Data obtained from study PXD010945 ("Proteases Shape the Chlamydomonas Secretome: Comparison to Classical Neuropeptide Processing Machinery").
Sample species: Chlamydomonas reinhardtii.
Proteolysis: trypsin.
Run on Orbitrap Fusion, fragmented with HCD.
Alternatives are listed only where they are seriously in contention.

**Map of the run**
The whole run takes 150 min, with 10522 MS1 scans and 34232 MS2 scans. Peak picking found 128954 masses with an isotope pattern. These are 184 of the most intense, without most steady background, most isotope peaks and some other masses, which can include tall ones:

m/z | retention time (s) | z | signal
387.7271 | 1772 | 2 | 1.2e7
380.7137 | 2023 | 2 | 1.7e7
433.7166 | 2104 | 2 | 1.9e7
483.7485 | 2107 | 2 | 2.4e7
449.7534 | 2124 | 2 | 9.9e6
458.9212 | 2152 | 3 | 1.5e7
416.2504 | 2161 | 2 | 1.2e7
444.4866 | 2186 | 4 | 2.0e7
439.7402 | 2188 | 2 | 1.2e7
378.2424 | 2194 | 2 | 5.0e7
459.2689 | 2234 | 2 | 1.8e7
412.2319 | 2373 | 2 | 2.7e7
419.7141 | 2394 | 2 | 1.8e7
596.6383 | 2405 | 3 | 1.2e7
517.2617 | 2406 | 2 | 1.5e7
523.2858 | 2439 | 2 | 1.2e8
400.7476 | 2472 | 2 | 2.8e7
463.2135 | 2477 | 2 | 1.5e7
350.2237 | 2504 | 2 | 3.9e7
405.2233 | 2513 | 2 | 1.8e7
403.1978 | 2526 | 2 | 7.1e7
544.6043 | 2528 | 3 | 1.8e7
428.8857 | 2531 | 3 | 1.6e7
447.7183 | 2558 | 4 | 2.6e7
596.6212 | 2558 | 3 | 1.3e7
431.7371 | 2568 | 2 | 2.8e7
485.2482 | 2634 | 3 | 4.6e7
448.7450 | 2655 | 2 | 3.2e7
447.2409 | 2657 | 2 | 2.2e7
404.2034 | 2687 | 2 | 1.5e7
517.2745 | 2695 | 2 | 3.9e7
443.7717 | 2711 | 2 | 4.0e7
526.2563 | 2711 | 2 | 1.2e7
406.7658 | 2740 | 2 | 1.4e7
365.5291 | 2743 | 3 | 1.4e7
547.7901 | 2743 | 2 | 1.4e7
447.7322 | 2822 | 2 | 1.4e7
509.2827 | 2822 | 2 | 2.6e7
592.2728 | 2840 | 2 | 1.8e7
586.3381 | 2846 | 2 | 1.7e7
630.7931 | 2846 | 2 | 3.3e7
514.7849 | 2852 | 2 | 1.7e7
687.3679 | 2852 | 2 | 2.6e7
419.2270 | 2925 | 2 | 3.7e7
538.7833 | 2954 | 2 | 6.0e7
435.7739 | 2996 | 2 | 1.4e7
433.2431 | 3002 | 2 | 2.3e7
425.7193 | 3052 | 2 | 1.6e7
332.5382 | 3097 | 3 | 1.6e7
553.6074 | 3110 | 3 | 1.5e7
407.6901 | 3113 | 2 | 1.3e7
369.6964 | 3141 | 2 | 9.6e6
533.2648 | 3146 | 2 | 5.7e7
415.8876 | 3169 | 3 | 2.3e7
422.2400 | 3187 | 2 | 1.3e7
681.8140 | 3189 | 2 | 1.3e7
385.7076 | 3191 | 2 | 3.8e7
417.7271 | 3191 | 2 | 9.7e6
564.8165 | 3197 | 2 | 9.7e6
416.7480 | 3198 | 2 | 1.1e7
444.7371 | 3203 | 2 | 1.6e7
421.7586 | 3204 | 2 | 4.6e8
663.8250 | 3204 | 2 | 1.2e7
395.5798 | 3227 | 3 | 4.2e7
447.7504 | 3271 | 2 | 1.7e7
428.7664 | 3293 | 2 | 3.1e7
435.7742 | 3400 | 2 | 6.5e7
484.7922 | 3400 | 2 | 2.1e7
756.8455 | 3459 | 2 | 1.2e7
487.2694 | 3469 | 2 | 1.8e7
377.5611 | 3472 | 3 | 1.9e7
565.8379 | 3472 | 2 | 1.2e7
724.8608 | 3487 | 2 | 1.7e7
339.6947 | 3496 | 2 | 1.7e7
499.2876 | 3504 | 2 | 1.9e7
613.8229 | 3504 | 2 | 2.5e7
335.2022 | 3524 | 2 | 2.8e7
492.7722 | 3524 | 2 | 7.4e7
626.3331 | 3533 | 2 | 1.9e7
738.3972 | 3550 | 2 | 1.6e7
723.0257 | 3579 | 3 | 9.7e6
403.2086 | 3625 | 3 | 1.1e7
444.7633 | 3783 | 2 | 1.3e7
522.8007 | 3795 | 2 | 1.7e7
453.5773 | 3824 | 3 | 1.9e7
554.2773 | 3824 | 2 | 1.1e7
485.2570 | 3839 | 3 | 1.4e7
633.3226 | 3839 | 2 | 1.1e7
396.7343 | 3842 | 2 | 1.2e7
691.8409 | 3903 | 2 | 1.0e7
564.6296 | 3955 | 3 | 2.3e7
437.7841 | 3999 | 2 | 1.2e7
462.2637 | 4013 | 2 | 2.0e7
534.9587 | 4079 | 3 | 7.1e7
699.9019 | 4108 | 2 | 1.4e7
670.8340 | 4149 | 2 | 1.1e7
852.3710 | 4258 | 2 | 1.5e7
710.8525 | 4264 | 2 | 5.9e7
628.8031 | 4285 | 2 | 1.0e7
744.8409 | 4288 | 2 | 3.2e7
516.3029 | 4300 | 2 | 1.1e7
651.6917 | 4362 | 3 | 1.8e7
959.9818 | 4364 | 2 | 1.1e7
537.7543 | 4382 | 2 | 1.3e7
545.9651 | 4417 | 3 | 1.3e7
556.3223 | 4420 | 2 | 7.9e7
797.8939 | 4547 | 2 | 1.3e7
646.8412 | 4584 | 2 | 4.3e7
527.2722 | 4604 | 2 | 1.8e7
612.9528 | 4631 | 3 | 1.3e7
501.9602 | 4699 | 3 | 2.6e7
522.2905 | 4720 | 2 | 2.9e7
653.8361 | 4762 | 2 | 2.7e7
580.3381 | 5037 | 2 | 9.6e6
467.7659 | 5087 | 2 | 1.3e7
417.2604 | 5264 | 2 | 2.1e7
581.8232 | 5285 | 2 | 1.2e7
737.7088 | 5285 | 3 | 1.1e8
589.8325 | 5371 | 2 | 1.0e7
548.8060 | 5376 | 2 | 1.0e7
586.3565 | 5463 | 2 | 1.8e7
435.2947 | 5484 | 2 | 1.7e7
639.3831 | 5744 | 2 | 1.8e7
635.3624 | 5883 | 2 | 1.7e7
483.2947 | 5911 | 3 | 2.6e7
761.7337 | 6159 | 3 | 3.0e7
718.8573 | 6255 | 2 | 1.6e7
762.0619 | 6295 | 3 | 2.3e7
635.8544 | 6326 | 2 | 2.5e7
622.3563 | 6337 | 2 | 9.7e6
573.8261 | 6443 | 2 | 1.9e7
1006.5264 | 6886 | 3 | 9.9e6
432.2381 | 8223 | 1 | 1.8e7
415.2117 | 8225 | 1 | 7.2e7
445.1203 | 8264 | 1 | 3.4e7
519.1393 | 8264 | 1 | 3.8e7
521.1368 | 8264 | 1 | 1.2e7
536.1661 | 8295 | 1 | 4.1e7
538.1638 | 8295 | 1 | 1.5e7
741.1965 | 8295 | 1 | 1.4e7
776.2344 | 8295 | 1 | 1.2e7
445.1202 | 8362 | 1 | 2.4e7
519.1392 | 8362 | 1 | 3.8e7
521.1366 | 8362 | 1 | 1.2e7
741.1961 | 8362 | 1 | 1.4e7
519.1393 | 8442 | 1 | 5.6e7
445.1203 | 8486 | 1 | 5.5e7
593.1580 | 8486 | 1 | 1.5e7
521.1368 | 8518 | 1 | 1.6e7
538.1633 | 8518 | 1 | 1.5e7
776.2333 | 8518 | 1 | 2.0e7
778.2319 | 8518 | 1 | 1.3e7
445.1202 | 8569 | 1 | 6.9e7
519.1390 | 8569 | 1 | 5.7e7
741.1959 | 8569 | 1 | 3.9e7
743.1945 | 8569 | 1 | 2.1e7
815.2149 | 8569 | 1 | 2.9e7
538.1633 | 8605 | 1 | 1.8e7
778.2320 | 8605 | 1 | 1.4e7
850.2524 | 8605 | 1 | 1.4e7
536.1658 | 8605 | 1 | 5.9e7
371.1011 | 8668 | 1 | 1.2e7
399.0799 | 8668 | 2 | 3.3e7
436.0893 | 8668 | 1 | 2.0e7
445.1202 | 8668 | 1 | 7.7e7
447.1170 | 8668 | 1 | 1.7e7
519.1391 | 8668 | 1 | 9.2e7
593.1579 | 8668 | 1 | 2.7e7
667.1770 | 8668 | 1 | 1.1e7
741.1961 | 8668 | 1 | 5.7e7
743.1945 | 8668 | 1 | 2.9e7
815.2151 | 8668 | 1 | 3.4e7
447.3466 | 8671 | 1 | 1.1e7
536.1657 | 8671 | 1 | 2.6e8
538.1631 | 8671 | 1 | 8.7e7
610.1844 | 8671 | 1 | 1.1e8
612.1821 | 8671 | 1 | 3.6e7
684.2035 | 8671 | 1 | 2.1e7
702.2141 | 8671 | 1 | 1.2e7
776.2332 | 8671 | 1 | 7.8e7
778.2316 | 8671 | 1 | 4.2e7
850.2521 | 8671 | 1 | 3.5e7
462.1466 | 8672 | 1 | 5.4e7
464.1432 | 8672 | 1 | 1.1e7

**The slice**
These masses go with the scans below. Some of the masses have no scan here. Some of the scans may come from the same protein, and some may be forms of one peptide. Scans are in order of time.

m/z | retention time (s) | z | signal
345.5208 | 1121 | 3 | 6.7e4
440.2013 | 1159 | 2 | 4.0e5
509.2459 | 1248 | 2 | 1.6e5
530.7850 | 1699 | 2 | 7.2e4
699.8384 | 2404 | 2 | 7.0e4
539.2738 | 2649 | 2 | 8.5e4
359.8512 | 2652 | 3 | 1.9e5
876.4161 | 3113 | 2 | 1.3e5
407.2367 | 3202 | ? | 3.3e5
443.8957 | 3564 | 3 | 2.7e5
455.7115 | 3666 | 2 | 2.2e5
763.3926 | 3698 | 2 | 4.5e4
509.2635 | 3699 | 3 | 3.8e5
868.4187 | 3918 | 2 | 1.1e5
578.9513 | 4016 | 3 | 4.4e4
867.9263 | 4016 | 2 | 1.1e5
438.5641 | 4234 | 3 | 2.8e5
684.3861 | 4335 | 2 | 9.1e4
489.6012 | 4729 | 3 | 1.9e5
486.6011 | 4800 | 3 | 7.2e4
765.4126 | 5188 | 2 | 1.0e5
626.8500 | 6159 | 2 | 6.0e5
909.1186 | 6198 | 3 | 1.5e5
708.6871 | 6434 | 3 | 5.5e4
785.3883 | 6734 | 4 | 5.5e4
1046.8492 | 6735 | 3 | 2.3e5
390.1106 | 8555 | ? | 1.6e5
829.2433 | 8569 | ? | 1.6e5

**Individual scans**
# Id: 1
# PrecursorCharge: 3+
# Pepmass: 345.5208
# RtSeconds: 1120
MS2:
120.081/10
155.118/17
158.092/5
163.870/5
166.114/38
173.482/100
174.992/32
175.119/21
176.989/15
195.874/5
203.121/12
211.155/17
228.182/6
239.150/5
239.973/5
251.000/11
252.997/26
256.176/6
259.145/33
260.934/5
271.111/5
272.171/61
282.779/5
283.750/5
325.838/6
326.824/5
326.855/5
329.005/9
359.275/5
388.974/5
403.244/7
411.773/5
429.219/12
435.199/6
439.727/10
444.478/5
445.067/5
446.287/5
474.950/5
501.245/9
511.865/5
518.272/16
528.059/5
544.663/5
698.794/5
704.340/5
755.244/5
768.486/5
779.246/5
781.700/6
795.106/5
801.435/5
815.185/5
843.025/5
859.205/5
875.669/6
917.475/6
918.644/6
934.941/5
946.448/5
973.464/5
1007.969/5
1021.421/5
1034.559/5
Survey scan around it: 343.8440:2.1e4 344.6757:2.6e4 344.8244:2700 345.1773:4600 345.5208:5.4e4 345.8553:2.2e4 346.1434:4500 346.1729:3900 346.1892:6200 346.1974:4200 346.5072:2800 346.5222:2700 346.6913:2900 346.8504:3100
Proposed peptides:
#1 RVFDADRR: very strong
Peak labels:
166.114 y2^2
259.145 y4^2
175.119 y1
518.272 b4
429.219 y3-NH3
120.081 b2-NH3^2
439.727 y7^2
501.245 b4-NH3
403.244 b3
228.182 a2
256.176 b2
158.092 y1-NH3
704.340 b6
239.150 b2-NH3

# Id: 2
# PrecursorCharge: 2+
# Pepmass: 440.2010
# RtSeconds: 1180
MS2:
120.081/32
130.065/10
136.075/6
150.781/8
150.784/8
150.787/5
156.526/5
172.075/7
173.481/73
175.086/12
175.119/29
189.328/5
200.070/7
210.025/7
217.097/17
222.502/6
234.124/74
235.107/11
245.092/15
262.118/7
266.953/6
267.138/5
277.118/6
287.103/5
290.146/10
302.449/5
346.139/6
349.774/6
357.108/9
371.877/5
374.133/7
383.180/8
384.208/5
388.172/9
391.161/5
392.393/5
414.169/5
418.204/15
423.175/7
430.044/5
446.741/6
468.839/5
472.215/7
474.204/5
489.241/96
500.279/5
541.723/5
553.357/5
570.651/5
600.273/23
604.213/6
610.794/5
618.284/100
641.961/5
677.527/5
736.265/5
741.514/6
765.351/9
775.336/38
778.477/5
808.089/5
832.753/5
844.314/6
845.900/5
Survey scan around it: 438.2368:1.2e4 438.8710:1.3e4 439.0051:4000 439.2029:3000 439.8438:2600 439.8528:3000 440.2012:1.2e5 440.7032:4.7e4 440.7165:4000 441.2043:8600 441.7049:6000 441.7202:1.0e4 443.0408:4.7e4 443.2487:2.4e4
Proposed peptides:
#1 NFEAQDR: very strong
Peak labels:
618.284 y5
489.241 y4
234.124 a2
120.081 F immonium
175.119 y1
600.273 y5-H2O
418.204 y3
245.092 b2-NH3
290.146 y2
765.351 y6
383.180 y6^2
374.133 b3-NH3
262.118 b2
472.215 y4-NH3
277.118 FE internal
391.161 b3

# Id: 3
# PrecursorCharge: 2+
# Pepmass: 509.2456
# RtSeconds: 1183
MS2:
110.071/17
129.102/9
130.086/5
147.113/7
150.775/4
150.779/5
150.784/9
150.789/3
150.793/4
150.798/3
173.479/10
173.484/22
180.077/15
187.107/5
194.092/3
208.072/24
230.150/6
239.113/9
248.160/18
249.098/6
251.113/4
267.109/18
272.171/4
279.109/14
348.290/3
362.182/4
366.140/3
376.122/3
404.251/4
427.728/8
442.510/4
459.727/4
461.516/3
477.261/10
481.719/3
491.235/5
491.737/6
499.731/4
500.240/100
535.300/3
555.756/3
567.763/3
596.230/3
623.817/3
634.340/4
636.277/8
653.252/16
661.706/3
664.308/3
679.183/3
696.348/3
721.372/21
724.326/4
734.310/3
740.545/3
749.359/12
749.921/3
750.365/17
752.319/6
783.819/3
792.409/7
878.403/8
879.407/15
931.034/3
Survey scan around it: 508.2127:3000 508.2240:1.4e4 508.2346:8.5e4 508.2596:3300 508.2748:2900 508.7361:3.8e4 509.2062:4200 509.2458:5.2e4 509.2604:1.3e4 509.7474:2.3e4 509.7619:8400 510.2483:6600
Proposed peptides: unknown

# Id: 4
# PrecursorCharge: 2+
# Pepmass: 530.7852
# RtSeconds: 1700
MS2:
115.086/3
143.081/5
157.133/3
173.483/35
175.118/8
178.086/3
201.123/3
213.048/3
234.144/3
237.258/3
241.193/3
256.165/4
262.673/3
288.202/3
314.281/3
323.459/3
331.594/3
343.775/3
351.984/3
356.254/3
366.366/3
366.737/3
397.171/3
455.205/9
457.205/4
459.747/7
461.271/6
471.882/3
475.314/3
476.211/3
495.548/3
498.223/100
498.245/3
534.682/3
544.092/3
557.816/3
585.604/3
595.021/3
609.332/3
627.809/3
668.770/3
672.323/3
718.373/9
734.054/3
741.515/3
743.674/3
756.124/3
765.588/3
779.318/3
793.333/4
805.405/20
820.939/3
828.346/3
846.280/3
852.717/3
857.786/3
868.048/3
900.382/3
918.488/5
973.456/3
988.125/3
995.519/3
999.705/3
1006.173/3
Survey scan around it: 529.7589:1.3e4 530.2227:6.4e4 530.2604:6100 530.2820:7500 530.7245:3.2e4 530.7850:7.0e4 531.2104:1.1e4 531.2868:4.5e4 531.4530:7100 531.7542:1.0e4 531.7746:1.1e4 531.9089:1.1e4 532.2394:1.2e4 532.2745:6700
Proposed peptides:
#1 AALSEQGAVSK: very strong
Peak labels:
805.405 y8
718.373 y7
459.747 y9^2
461.271 y5
143.081 b2
918.488 y9
256.165 b3
234.144 y2
115.086 a2

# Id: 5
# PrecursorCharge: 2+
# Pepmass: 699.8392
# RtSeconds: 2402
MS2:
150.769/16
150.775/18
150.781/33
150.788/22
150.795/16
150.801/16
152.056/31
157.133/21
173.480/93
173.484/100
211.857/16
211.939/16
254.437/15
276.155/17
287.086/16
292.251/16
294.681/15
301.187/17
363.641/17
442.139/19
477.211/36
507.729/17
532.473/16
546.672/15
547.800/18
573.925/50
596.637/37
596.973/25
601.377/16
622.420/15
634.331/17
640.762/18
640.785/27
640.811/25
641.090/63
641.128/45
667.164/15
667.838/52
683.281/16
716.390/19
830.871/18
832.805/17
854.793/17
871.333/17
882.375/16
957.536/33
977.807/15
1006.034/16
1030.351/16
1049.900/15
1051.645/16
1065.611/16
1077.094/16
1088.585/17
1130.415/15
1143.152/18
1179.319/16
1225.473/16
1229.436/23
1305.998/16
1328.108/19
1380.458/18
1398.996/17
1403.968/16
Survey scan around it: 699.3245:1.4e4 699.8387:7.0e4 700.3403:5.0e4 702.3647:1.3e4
Proposed peptides:
#1 [Acetyl]-M[Oxidation]DHAAVAQAAVEK: strong
Peak labels:
667.838 precursor-CH4SO^2
477.211 b9^2
957.536 y10
716.390 y7
442.139 b3
547.800 y11^2
276.155 y2
882.375 b8
683.281 b6

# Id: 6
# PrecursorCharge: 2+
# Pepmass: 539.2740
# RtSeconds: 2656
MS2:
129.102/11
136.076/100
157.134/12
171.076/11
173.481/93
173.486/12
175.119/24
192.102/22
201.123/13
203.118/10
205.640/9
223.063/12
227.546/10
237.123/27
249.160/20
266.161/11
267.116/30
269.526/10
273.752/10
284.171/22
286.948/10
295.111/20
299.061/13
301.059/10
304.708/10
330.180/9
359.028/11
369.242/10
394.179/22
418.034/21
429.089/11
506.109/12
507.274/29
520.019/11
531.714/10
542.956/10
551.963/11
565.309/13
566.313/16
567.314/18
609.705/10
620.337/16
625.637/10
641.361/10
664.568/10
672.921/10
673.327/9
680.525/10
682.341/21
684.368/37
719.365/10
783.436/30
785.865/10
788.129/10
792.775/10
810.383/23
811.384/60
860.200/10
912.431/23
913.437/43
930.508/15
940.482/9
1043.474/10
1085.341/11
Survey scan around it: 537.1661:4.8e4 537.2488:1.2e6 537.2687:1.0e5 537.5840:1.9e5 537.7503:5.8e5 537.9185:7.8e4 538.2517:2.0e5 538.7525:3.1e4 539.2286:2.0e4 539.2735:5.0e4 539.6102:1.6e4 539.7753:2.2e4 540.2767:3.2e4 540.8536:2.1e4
Proposed peptides:
#1 M[Oxidation]FVSDVVHK: very strong
Peak labels:
684.368 y6
267.116 a2
783.436 y7
507.274 precursor-CH4SO^2
284.171 y2
394.179 b3
295.111 b2
930.508 y8
266.161 y2-H2O
129.102 y1-H2O
330.180 b3-CH4SO

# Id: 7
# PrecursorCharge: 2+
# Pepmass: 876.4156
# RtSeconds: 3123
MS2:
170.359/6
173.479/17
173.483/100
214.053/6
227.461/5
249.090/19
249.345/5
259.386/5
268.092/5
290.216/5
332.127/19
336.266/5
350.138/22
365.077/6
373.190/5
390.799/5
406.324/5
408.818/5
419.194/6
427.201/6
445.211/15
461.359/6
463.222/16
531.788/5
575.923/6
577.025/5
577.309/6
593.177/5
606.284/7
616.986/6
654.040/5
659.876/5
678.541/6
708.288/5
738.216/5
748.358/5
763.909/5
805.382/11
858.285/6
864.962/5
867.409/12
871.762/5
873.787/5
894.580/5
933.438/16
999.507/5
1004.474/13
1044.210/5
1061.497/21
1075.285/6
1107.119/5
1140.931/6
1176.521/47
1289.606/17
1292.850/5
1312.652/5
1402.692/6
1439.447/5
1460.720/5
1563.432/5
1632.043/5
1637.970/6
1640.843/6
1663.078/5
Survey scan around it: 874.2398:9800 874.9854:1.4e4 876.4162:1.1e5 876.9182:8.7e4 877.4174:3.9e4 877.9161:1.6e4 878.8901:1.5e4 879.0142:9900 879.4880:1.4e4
Proposed peptides:
#1 TM[Oxidation]TLLN[Deamidated]GAGAGAAEGSASR: very strong
Peak labels:
1176.521 y14
350.138 b3
1061.497 y13
249.090 b2
332.127 b3-H2O
1289.606 y15
463.222 b4
933.438 y11
445.211 b4-H2O
1004.474 b11
867.409 precursor-H2O^2
805.382 y9
606.284 y6
1402.692 y16
748.358 b7

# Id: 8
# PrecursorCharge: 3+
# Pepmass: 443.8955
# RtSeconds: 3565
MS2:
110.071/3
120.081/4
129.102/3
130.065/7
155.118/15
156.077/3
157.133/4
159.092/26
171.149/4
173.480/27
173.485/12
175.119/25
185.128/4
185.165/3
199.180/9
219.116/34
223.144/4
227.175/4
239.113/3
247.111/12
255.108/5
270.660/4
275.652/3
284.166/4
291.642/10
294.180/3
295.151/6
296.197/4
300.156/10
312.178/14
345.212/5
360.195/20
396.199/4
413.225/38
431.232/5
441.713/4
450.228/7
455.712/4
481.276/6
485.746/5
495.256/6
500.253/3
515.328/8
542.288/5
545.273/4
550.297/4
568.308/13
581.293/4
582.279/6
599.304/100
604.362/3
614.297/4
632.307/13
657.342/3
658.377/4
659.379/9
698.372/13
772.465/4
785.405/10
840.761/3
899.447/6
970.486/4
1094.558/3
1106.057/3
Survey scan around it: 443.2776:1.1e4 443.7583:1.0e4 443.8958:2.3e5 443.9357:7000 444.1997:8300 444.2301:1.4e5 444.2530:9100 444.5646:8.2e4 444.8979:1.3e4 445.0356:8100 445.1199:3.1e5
Proposed peptides:
#1 M[Oxidation]VLANSVWTHR: very strong
Peak labels:
599.304 y4
413.225 y3
219.116 a2
159.092 W immonium
175.119 y1
360.195 b3
312.178 y2
632.307 b6
568.308 b6-CH4SO
698.372 y5
247.111 b2
300.156 y4^2
291.642 y4-NH3^2
785.405 y6
450.228 y7^2
899.447 y7
481.276 b5-CH4SO
582.279 y4-NH3
295.151 y2-NH3
542.288 y9^2
485.746 y8^2
431.232 b4
545.273 b5
157.133 LA-CO internal
614.297 b6-H2O
185.128 LA internal
396.199 y3-NH3
441.713 y7-NH3^2
296.197 b3-CH4SO
581.293 y4-H2O
970.486 y8
239.113 TH internal
110.071 H immonium

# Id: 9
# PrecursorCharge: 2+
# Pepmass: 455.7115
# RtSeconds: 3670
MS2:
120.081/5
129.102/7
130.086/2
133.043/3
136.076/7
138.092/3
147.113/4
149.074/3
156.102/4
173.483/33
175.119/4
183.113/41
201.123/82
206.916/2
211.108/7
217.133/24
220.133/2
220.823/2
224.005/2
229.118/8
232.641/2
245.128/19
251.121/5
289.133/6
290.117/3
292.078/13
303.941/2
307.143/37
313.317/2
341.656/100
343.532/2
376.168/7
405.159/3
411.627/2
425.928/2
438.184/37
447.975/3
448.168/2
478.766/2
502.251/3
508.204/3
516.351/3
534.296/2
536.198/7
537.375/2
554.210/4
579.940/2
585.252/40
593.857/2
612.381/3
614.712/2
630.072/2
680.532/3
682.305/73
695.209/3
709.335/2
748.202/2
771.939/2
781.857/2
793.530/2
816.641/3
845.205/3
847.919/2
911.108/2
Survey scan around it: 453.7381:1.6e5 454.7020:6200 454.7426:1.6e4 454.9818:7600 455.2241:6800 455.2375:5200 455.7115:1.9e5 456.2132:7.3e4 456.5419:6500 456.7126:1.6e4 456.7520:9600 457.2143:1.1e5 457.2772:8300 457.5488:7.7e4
Proposed peptides:
#1 EVPFMC[Carbamidomethyl]K: very strong
Peak labels:
341.656 y5^2
201.123 a2
682.305 y5
585.252 y4
307.143 y2
438.184 y3
217.133 PF-CO internal
245.128 PF internal
292.078 MC[Carbamidomethyl] internal
229.118 b2
376.168 PFM internal
536.198 PFMC[Carbamidomethyl] internal
129.102 y1-H2O
211.108 b2-H2O
289.133 y2-H2O
120.081 F immonium
147.113 y1
133.043 C(cam) immonium
290.117 y2-NH3
130.086 y1-NH3

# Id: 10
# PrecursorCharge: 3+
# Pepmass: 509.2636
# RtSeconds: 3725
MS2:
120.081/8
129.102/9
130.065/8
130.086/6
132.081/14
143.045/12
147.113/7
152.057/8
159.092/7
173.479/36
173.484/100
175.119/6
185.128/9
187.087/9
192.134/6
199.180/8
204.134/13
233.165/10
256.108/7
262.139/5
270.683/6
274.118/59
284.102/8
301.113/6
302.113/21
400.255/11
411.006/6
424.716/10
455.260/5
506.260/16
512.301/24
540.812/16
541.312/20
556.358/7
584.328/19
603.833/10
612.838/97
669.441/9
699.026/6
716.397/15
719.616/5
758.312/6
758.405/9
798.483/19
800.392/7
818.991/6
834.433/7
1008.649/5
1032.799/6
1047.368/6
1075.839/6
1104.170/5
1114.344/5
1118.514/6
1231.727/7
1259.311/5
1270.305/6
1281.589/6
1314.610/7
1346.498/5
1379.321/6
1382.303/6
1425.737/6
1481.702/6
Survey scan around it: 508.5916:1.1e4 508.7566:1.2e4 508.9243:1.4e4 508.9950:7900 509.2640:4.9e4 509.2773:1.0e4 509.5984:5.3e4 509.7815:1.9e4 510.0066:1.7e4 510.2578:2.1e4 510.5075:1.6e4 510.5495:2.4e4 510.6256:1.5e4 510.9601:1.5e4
Proposed peptides:
#1 DWGSGPQELRPVGK: very strong
Peak labels:
612.838 y12^2
274.118 a2
512.301 y9^2
302.113 b2
541.312 y10^2 iso1
584.328 y11^2
798.483 y7
540.812 y10^2
204.134 y2
400.255 y4
603.833 y12-H2O^2
129.102 y1-H2O
669.441 y6
284.102 b2-H2O
556.358 y5
147.113 y1
159.092 W immonium
130.086 y1-NH3
455.260 y8-NH3^2

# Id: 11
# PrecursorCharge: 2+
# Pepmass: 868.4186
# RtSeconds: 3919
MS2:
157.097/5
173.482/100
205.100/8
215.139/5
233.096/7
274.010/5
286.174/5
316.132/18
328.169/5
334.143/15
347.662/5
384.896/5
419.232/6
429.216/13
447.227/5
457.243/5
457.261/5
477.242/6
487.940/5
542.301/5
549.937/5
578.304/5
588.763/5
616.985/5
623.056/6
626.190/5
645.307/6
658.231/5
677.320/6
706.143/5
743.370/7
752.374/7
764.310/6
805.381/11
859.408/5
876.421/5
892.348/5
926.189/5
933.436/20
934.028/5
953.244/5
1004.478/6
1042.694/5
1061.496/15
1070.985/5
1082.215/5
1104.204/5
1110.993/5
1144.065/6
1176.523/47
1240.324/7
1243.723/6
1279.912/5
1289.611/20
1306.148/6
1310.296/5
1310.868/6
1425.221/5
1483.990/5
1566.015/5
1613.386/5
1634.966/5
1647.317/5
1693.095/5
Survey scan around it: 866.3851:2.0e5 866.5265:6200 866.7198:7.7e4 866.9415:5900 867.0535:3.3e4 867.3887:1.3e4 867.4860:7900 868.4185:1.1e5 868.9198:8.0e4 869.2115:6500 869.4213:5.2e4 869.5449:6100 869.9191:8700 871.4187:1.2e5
Compared with scan 7, the neutral mass is about 15.99 Da lighter. Recurring here: that scan's y9, y11, y13, y14 and y15. Shifted by that mass: scan 7's b2 to 233.096, b3 to 334.143, b4 to 447.227.
Proposed peptides:
#1 TMTLLN[Deamidated]GAGAGAAEGSASR: very strong
Peak labels:
1176.523 y14
1289.611 y15
933.436 y11
316.132 b3-H2O
334.143 b3
1061.496 y13
429.216 b4-H2O
805.381 y9
205.100 a2
743.370 y17-H2O^2
752.374 y17^2
233.096 b2
477.242 y5
677.320 y7
1004.478 y12
419.232 a4
645.307 y15^2
859.408 precursor-H2O^2
447.227 b4
876.421 y10
588.763 y14^2
215.139 TL internal
542.301 b5-H2O

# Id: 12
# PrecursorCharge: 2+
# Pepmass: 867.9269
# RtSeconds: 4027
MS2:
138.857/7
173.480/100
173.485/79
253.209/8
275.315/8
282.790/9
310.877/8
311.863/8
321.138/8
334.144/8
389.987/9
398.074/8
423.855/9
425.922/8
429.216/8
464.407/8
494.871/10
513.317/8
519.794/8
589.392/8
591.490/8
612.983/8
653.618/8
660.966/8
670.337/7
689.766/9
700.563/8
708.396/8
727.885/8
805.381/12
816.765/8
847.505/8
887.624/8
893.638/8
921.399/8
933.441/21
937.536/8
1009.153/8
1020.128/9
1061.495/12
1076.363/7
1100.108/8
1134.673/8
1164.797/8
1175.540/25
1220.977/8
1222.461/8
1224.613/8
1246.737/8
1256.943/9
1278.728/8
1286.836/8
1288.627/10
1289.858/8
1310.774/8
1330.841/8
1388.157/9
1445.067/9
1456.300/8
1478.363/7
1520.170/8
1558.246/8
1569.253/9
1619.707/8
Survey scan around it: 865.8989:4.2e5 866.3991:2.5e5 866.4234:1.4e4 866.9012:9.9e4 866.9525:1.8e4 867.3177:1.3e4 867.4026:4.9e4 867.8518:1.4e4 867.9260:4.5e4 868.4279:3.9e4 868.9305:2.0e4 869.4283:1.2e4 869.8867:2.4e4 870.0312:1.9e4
Relative to scan 11, the neutral mass is about 0.98 Da lighter. Recurring here: that scan's b3, y9, y11 and y13. Moved by the same mass: that scan's y14 to 1175.540, y15 to 1288.627.
Proposed peptides:
#1 TMTLLNGAGAGAAEGSASR: strong
Peak labels:
1175.540 y14
933.441 y11
1061.495 y13
805.381 y9
1288.627 y15
429.216 b4-H2O
334.144 b3

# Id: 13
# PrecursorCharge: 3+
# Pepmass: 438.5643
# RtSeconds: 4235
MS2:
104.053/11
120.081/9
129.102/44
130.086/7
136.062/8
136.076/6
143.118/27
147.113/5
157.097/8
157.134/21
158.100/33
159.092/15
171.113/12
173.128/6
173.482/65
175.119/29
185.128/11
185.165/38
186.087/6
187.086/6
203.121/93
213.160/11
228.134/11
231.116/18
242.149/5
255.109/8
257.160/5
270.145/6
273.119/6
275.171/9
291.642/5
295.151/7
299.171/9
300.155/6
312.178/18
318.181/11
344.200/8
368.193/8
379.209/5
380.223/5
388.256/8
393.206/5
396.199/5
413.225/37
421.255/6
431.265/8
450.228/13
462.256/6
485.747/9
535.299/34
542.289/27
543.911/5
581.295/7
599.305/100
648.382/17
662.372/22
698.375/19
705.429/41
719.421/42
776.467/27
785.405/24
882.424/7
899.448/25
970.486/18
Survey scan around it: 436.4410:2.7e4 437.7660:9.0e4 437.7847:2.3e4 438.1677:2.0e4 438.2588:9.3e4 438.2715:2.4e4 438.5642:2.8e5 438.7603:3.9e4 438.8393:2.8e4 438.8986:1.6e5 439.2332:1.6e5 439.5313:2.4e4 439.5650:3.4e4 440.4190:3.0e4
Compared with scan 8, this peptide measures about 15.99 Da lighter. The peaks in common include scan 8's y4^2, y5, y6, y7, y7^2, y8, y8^2 and y9^2. Moved by the same mass: scan 8's b2 to 231.116, b3 to 344.200.
Proposed peptides:
#1 MVLANSVWTHR: very strong
Peak labels:
599.305 y4
203.121 a2
185.165 VL-CO internal
413.225 y3
175.119 y1
542.289 y9^2
899.448 y7
785.405 y6
157.134 LA-CO internal
698.375 y5
231.116 b2
970.486 y8
312.178 y2
159.092 W immonium
450.228 y7^2
185.128 LA internal
213.160 VL internal
104.053 M immonium
485.747 y8^2
299.171 LAN internal
344.200 b3
255.109 ANS-H2O internal
295.151 y2-NH3
581.295 y4-H2O
882.424 y7-NH3
300.155 y4^2
186.087 AN internal
273.119 ANS internal
393.206 y6^2
291.642 y4-NH3^2
396.199 y3-NH3

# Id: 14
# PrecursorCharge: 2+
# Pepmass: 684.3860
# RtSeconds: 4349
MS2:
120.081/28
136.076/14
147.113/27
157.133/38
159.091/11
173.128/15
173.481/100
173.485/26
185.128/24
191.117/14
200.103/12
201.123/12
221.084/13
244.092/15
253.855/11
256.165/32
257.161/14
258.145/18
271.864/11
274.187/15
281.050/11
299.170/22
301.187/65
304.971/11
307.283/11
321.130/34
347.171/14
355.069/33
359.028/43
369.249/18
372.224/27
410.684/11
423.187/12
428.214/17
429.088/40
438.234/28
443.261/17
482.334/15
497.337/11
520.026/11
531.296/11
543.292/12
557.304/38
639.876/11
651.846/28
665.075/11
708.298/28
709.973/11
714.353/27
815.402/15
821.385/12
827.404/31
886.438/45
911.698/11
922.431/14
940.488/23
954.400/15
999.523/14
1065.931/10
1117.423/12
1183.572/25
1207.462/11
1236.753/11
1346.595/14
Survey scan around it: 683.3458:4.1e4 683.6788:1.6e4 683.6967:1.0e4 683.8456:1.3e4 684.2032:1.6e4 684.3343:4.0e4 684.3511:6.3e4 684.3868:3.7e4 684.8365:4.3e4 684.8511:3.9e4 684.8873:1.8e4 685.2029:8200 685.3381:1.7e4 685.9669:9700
Proposed peptides:
#1 LAALLATPNNDVR: very strong
Peak labels:
886.438 y8
157.133 a2
256.165 b3
714.353 y6
185.128 b2
369.249 b4
482.334 b5
815.402 y7
274.187 y2
999.523 y9
257.161 y2-NH3
Probably co-isolated: ALNEINQFYQK/2 at m/z 684.35, with y1 147.113, b3 299.170, b4 428.214, y3 438.234, y6 827.404, y7 940.488, y9 1183.572

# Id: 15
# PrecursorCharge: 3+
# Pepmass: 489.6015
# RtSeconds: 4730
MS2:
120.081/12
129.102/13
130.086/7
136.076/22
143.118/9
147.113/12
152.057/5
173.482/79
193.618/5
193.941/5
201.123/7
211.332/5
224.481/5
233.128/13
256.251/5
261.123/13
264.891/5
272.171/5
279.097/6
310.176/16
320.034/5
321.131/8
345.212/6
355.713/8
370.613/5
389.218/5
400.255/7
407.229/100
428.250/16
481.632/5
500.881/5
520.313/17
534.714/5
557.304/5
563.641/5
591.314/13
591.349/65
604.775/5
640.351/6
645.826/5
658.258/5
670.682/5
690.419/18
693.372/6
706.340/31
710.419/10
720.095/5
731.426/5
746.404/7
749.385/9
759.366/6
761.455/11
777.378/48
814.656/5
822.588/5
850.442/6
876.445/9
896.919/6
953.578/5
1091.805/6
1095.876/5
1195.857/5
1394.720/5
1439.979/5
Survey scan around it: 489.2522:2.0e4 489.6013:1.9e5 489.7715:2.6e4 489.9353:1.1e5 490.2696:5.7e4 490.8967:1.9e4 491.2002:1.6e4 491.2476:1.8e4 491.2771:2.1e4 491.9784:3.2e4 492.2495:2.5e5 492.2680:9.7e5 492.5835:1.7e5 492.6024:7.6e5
Proposed peptides:
#1 KEGLYDAVALPYK: very strong
Peak labels:
407.229 y3
591.349 y5
777.378 b7
706.340 b6
136.076 Y immonium
690.419 y6
520.313 y4
310.176 y2
428.250 b4
129.102 y1-H2O
261.123 PY internal
591.314 b5
233.128 PY-CO internal
147.113 y1
761.455 y7
876.445 b8
749.385 a7
400.255 a4
130.086 y1-NH3
279.097 YD internal
759.366 b7-H2O
389.218 y3-H2O

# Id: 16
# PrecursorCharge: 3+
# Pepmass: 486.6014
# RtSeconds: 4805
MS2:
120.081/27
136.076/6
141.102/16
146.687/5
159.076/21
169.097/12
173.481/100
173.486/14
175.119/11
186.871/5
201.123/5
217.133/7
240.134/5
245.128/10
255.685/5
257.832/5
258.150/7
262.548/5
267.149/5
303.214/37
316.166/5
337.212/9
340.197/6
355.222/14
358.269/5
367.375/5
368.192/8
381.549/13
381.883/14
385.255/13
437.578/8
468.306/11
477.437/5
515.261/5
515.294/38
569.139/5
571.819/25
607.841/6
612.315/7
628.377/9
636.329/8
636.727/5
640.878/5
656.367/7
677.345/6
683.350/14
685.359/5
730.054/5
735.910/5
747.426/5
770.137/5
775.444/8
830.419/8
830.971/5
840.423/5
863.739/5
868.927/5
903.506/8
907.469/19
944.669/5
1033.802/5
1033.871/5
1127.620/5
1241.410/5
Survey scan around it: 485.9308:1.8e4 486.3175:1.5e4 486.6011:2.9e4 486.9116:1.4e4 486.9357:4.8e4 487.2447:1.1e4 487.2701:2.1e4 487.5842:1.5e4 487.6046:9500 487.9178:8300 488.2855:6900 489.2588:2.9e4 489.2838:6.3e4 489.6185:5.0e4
Proposed peptides:
#1 FPAPAAGAFLPDKR: very strong
Peak labels:
515.294 y4
303.214 y2
120.081 F immonium
571.819 y11^2
683.350 b8
381.883 y11^3 iso1
381.549 y11^3
175.119 y1
245.128 b2
628.377 y5
437.578 y13^3
830.419 b9
368.192 PAAGA internal
775.444 y6
903.506 y8
217.133 a2
258.150 y4^2
612.315 b7
515.261 PAAGAF internal
240.134 APA internal
316.166 b3

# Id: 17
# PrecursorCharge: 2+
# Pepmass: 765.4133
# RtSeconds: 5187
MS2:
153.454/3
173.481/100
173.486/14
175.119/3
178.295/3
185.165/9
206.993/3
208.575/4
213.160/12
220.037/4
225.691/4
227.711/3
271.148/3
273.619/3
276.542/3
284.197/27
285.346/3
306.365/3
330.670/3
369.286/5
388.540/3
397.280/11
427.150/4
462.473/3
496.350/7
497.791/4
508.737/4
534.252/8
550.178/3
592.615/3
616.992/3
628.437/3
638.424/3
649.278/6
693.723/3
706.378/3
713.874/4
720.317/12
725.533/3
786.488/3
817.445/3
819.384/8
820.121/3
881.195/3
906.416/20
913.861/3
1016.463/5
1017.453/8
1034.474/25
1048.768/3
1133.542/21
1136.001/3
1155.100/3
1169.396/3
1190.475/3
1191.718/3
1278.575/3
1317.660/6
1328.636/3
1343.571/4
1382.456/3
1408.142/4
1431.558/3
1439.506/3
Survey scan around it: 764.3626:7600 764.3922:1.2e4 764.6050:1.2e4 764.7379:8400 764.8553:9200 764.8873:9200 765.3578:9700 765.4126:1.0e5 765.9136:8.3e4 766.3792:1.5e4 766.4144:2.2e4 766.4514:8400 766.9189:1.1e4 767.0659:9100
Proposed peptides:
#1 VLALVQSVADTEER: very strong
Peak labels:
284.197 b3
1034.474 y9
1133.542 y10
906.416 y8
720.317 y6
213.160 b2
397.280 b4
185.165 a2
1017.453 y9-NH3
819.384 y7
534.252 y4
496.350 b5
1317.660 y12
649.278 y5
369.286 a4
1016.463 y9-H2O
508.737 y9-H2O^2
175.119 y1

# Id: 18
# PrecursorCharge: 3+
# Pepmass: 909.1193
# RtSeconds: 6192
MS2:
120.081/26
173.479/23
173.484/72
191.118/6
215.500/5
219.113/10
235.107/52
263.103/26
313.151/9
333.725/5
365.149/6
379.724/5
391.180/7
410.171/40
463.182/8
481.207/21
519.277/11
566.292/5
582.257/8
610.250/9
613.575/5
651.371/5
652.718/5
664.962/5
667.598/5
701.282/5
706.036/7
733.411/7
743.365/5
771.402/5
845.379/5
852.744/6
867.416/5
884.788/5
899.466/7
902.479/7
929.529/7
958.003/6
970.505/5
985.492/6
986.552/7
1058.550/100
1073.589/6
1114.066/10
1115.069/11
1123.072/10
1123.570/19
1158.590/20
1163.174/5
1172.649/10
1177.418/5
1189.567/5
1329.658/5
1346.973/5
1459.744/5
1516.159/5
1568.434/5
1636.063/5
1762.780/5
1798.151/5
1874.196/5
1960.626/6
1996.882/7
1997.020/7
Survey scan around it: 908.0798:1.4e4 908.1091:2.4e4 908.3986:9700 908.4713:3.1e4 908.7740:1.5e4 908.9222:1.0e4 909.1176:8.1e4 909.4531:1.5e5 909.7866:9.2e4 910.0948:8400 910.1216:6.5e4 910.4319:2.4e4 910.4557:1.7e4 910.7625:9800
Proposed peptides:
#1 DFFAEPSQASLTC[Carbamidomethyl]VVSGPVTIKDEK: very strong
Peak labels:
1058.550 y20^2
235.107 a2
410.171 b3
120.081 F immonium
263.103 b2
481.207 b4
1158.590 y22^2
1123.570 y21^2 iso1
519.277 y4
1123.072 y21^2
1172.649 y11
219.113 FA internal
1114.066 y21-H2O^2
610.250 b5
313.151 PSQ internal
582.257 a5
929.529 y8
986.552 y9
391.180 y3
902.479 y17^2
733.411 y6
958.003 y18-NH3^2
1073.589 y10
191.118 FA-CO internal

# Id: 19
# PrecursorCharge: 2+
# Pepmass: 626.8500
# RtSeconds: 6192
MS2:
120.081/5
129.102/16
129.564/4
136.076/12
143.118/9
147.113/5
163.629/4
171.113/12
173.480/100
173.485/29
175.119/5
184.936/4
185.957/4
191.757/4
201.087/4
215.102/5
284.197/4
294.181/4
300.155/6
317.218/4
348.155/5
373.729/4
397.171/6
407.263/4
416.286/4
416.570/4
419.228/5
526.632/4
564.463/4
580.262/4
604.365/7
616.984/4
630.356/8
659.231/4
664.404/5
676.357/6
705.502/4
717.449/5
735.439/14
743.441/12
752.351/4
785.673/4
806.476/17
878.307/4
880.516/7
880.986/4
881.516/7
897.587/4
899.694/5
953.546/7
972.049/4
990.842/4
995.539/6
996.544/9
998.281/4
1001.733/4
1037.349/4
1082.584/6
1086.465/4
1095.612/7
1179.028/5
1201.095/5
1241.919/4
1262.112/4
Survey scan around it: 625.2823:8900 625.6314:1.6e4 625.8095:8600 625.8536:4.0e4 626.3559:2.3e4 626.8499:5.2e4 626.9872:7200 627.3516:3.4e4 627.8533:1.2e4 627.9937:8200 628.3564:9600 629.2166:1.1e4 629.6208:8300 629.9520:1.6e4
Proposed peptides:
#1 VAEFAASGLLFK: very strong
Peak labels:
806.476 y8
129.102 y1-H2O
735.439 y7
171.113 b2
143.118 a2
953.546 y9
300.155 b3
1082.584 y10
120.081 F immonium
664.404 y6
147.113 y1
294.181 y2
407.263 y3
Probably co-isolated: GVVDYLTSVGLK/2 at m/z 625.85, with y3 317.218, y4 416.286, y6 604.365, y7 717.449, y8 880.516, y9 995.539

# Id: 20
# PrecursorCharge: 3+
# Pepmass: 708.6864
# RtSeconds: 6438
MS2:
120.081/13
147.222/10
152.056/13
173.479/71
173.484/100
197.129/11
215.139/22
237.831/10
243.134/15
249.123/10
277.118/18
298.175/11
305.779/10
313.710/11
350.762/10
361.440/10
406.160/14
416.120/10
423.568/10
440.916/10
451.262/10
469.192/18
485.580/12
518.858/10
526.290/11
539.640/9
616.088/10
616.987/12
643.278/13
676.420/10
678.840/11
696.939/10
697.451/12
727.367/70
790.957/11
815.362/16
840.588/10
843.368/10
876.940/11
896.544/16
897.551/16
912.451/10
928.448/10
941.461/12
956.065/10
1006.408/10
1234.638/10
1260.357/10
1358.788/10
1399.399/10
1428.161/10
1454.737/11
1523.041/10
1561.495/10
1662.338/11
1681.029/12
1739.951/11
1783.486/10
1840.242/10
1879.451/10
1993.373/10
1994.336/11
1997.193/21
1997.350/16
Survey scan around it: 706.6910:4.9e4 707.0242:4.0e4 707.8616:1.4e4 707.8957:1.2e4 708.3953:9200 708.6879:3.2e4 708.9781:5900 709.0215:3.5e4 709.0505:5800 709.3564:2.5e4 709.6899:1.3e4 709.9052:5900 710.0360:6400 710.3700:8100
Proposed peptides:
#1 ELEDAIPSIVELTAHSEDR: strong
Peak labels:
727.367 y13^2
215.139 a2
469.192 b4-H2O
815.362 y7
243.134 b2
643.278 y5
941.461 y17^2
876.940 y16^2
678.840 y12^2
298.175 IPS internal
526.290 PSIVE internal
928.448 y8

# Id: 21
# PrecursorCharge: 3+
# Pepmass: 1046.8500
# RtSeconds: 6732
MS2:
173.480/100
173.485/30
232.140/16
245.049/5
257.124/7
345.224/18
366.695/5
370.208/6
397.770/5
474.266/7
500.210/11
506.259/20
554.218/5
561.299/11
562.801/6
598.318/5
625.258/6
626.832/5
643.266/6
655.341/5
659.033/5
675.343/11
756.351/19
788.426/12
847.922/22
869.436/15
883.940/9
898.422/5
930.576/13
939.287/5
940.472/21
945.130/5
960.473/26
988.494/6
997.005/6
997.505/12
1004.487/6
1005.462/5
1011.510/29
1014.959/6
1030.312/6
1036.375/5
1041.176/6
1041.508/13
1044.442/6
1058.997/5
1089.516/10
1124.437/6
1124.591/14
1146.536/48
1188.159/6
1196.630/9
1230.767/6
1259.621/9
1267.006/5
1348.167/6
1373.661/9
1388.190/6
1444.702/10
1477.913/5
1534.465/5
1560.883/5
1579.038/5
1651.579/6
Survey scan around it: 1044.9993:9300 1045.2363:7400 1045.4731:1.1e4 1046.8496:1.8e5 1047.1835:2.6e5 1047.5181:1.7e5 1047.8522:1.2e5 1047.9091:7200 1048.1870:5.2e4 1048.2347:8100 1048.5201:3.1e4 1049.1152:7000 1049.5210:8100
Proposed peptides:
#1 TSTHSELLAAIAGGAENAANLGEGDLNSELGR: very strong
Peak labels:
1146.536 y11
1011.510 b10
960.473 y9
847.922 b18^2
940.472 b9
506.259 b10^2
756.351 b7
345.224 y3
232.140 y2
869.436 b8
1124.591 b11
1041.508 precursor-NH3^3 iso1
788.426 y7
997.505 b21^2 iso1
561.299 y5
675.343 y6
1444.702 y14
1089.516 y10
1373.661 y13
1259.621 y12
474.266 y4
257.124 NAA internal
997.005 b21^2
562.801 b11^2
1041.176 precursor-NH3^3
988.494 b21-NH3^2
370.208 AANL internal
643.266 b6
1348.167 y28-NH3^2
625.258 b6-H2O
598.318 b12^2
655.341 b14^2
626.832 b13^2

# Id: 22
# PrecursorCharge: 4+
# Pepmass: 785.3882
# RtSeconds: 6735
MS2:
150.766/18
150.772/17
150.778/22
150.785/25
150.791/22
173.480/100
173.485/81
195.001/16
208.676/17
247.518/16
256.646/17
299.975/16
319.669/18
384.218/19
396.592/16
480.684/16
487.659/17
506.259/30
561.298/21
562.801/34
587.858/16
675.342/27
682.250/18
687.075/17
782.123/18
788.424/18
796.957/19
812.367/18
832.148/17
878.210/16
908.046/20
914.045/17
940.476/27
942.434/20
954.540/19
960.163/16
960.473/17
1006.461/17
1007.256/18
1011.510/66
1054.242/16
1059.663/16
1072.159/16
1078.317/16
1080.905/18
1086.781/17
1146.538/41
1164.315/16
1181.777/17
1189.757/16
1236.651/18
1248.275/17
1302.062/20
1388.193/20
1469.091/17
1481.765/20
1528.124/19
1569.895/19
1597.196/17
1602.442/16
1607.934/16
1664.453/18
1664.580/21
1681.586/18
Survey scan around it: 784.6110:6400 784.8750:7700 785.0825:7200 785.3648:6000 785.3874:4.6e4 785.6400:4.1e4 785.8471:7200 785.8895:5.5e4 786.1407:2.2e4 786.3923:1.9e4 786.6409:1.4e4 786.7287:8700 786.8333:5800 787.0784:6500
Same neutral mass as scan 21, at another charge and at about the same time. Shared peaks include that scan's b10, b10^2, b11^2, y5, y6, y7, y9 and y11.
Proposed peptides:
#1 TSTHSELLAAIAGGAENAANLGEGDLNSELGR: strong
Peak labels:
1011.510 b10
1146.538 y11
562.801 b11^2
506.259 b10^2
675.342 y6
940.476 b9
561.298 y5
788.424 y7
960.473 y9

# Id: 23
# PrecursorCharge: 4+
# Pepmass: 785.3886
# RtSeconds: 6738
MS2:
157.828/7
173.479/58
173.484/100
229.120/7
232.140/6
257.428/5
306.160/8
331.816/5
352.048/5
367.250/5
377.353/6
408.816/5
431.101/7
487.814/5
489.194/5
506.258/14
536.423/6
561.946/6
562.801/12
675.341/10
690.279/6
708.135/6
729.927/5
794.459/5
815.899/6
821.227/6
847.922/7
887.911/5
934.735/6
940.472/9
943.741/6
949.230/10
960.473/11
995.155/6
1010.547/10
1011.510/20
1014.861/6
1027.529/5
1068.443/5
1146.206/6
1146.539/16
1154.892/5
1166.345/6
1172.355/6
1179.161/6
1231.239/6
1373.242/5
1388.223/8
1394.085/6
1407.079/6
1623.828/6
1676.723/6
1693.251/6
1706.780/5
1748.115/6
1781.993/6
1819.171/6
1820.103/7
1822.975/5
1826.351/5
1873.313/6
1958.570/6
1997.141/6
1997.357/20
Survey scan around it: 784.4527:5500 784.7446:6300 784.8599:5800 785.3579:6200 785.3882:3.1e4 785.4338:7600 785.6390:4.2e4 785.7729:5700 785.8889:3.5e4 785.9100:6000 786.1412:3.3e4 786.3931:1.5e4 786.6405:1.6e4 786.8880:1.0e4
Same precursor as scan 22 and at about the same time. Shared peaks include scan 22's b9, b10, b10^2, b11^2, y6, y9 and y11.
Proposed peptides:
#1 TSTHSELLAAIAGGAENAANLGEGDLNSELGR: strong
Peak labels:
1011.510 b10
1146.539 y11
506.258 b10^2
562.801 b11^2
960.473 y9
675.341 y6
940.472 b9
847.922 b18^2
232.140 y2

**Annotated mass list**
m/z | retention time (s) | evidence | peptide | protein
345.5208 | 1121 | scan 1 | RVFDADRR | Uncharacterized protein (A0A2K3DGL4)
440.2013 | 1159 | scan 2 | NFEAQDR | Serpin domain-containing protein (A0A2K3CV60)
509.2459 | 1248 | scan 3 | unknown | -
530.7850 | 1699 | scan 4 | AALSEQGAVSK | Vacuolar protein 8 (A0A2K3E6S2)
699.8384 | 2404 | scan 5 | [Acetyl]-M[Oxidation]DHAAVAQAAVEK | Vacuolar protein 8 (A0A2K3E6S2)
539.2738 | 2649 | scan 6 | M[Oxidation]FVSDVVHK | Serpin domain-containing protein (A0A2K3CV60)
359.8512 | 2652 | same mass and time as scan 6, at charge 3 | M[Oxidation]FVSDVVHK | Serpin domain-containing protein (A0A2K3CV60)
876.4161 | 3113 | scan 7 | TM[Oxidation]TLLN[Deamidated]GAGAGAAEGSASR | Serpin domain-containing protein (A0A2K3CV60)
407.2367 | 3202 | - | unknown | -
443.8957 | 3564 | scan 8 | M[Oxidation]VLANSVWTHR | Serpin domain-containing protein (A0A2K3CV60)
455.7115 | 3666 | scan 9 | EVPFMC[Carbamidomethyl]K | Serpin domain-containing protein (A0A2K3CV60)
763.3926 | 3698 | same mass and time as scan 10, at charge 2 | DWGSGPQELRPVGK | Serpin domain-containing protein (A0A2K3CV60)
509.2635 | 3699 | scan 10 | DWGSGPQELRPVGK | Serpin domain-containing protein (A0A2K3CV60)
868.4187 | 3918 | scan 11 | TMTLLN[Deamidated]GAGAGAAEGSASR | Serpin domain-containing protein (A0A2K3CV60)
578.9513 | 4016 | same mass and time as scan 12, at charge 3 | TMTLLNGAGAGAAEGSASR | Serpin domain-containing protein (A0A2K3CV60)
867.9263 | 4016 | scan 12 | TMTLLNGAGAGAAEGSASR | Serpin domain-containing protein (A0A2K3CV60)
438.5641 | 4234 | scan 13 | MVLANSVWTHR | Serpin domain-containing protein (A0A2K3CV60)
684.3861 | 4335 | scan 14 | LAALLATPNNDVR | Vacuolar protein 8 (A0A2K3E6S2)
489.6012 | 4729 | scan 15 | KEGLYDAVALPYK | Serpin domain-containing protein (A0A2K3CV60)
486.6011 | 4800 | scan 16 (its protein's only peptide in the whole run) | FPAPAAGAFLPDKR | Acyl-[acyl-carrier-protein] hydrolase (A8HY17) (rests on one peptide)
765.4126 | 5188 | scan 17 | VLALVQSVADTEER | Vacuolar protein 8 (A0A2K3E6S2)
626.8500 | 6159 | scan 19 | VAEFAASGLLFK | Uncharacterized protein (A0A2K3DGL4)
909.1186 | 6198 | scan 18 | DFFAEPSQASLTC[Carbamidomethyl]VVSGPVTIKDEK | Uncharacterized protein (A0A2K3DGL4)
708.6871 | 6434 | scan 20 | ELEDAIPSIVELTAHSEDR | Vacuolar protein 8 (A0A2K3E6S2)
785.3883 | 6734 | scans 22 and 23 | TSTHSELLAAIAGGAENAANLGEGDLNSELGR | Serpin domain-containing protein (A0A2K3CV60)
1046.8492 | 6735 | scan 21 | TSTHSELLAAIAGGAENAANLGEGDLNSELGR | Serpin domain-containing protein (A0A2K3CV60)
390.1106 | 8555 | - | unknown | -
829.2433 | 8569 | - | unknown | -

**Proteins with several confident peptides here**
- Scans 1, 18 and 19: 3 peptides of Uncharacterized protein (CHLRE_08g361850v5, A0A2K3DGL4). These scans cover residues 72-83, 117-141 and 170-177 of its 244 residues.
- Scans 2, 6, 7, 8, 9, 10, 11, 12, 13, 15, 21, 22 and 23: 8 peptides of Serpin domain-containing protein (CHLRE_16g679550v5, A0A2K3CV60). These scans cover residues 62-123, 211-224, 230-242, 265-278 and 321-329 of its 332 residues.
- Scans 4, 5, 14, 17 and 20: 5 peptides of Vacuolar protein 8 (CHLRE_01g032000v5, A0A2K3E6S2). These scans cover residues 1-13, 50-68, 101-114 and 178-201 of its 271 residues.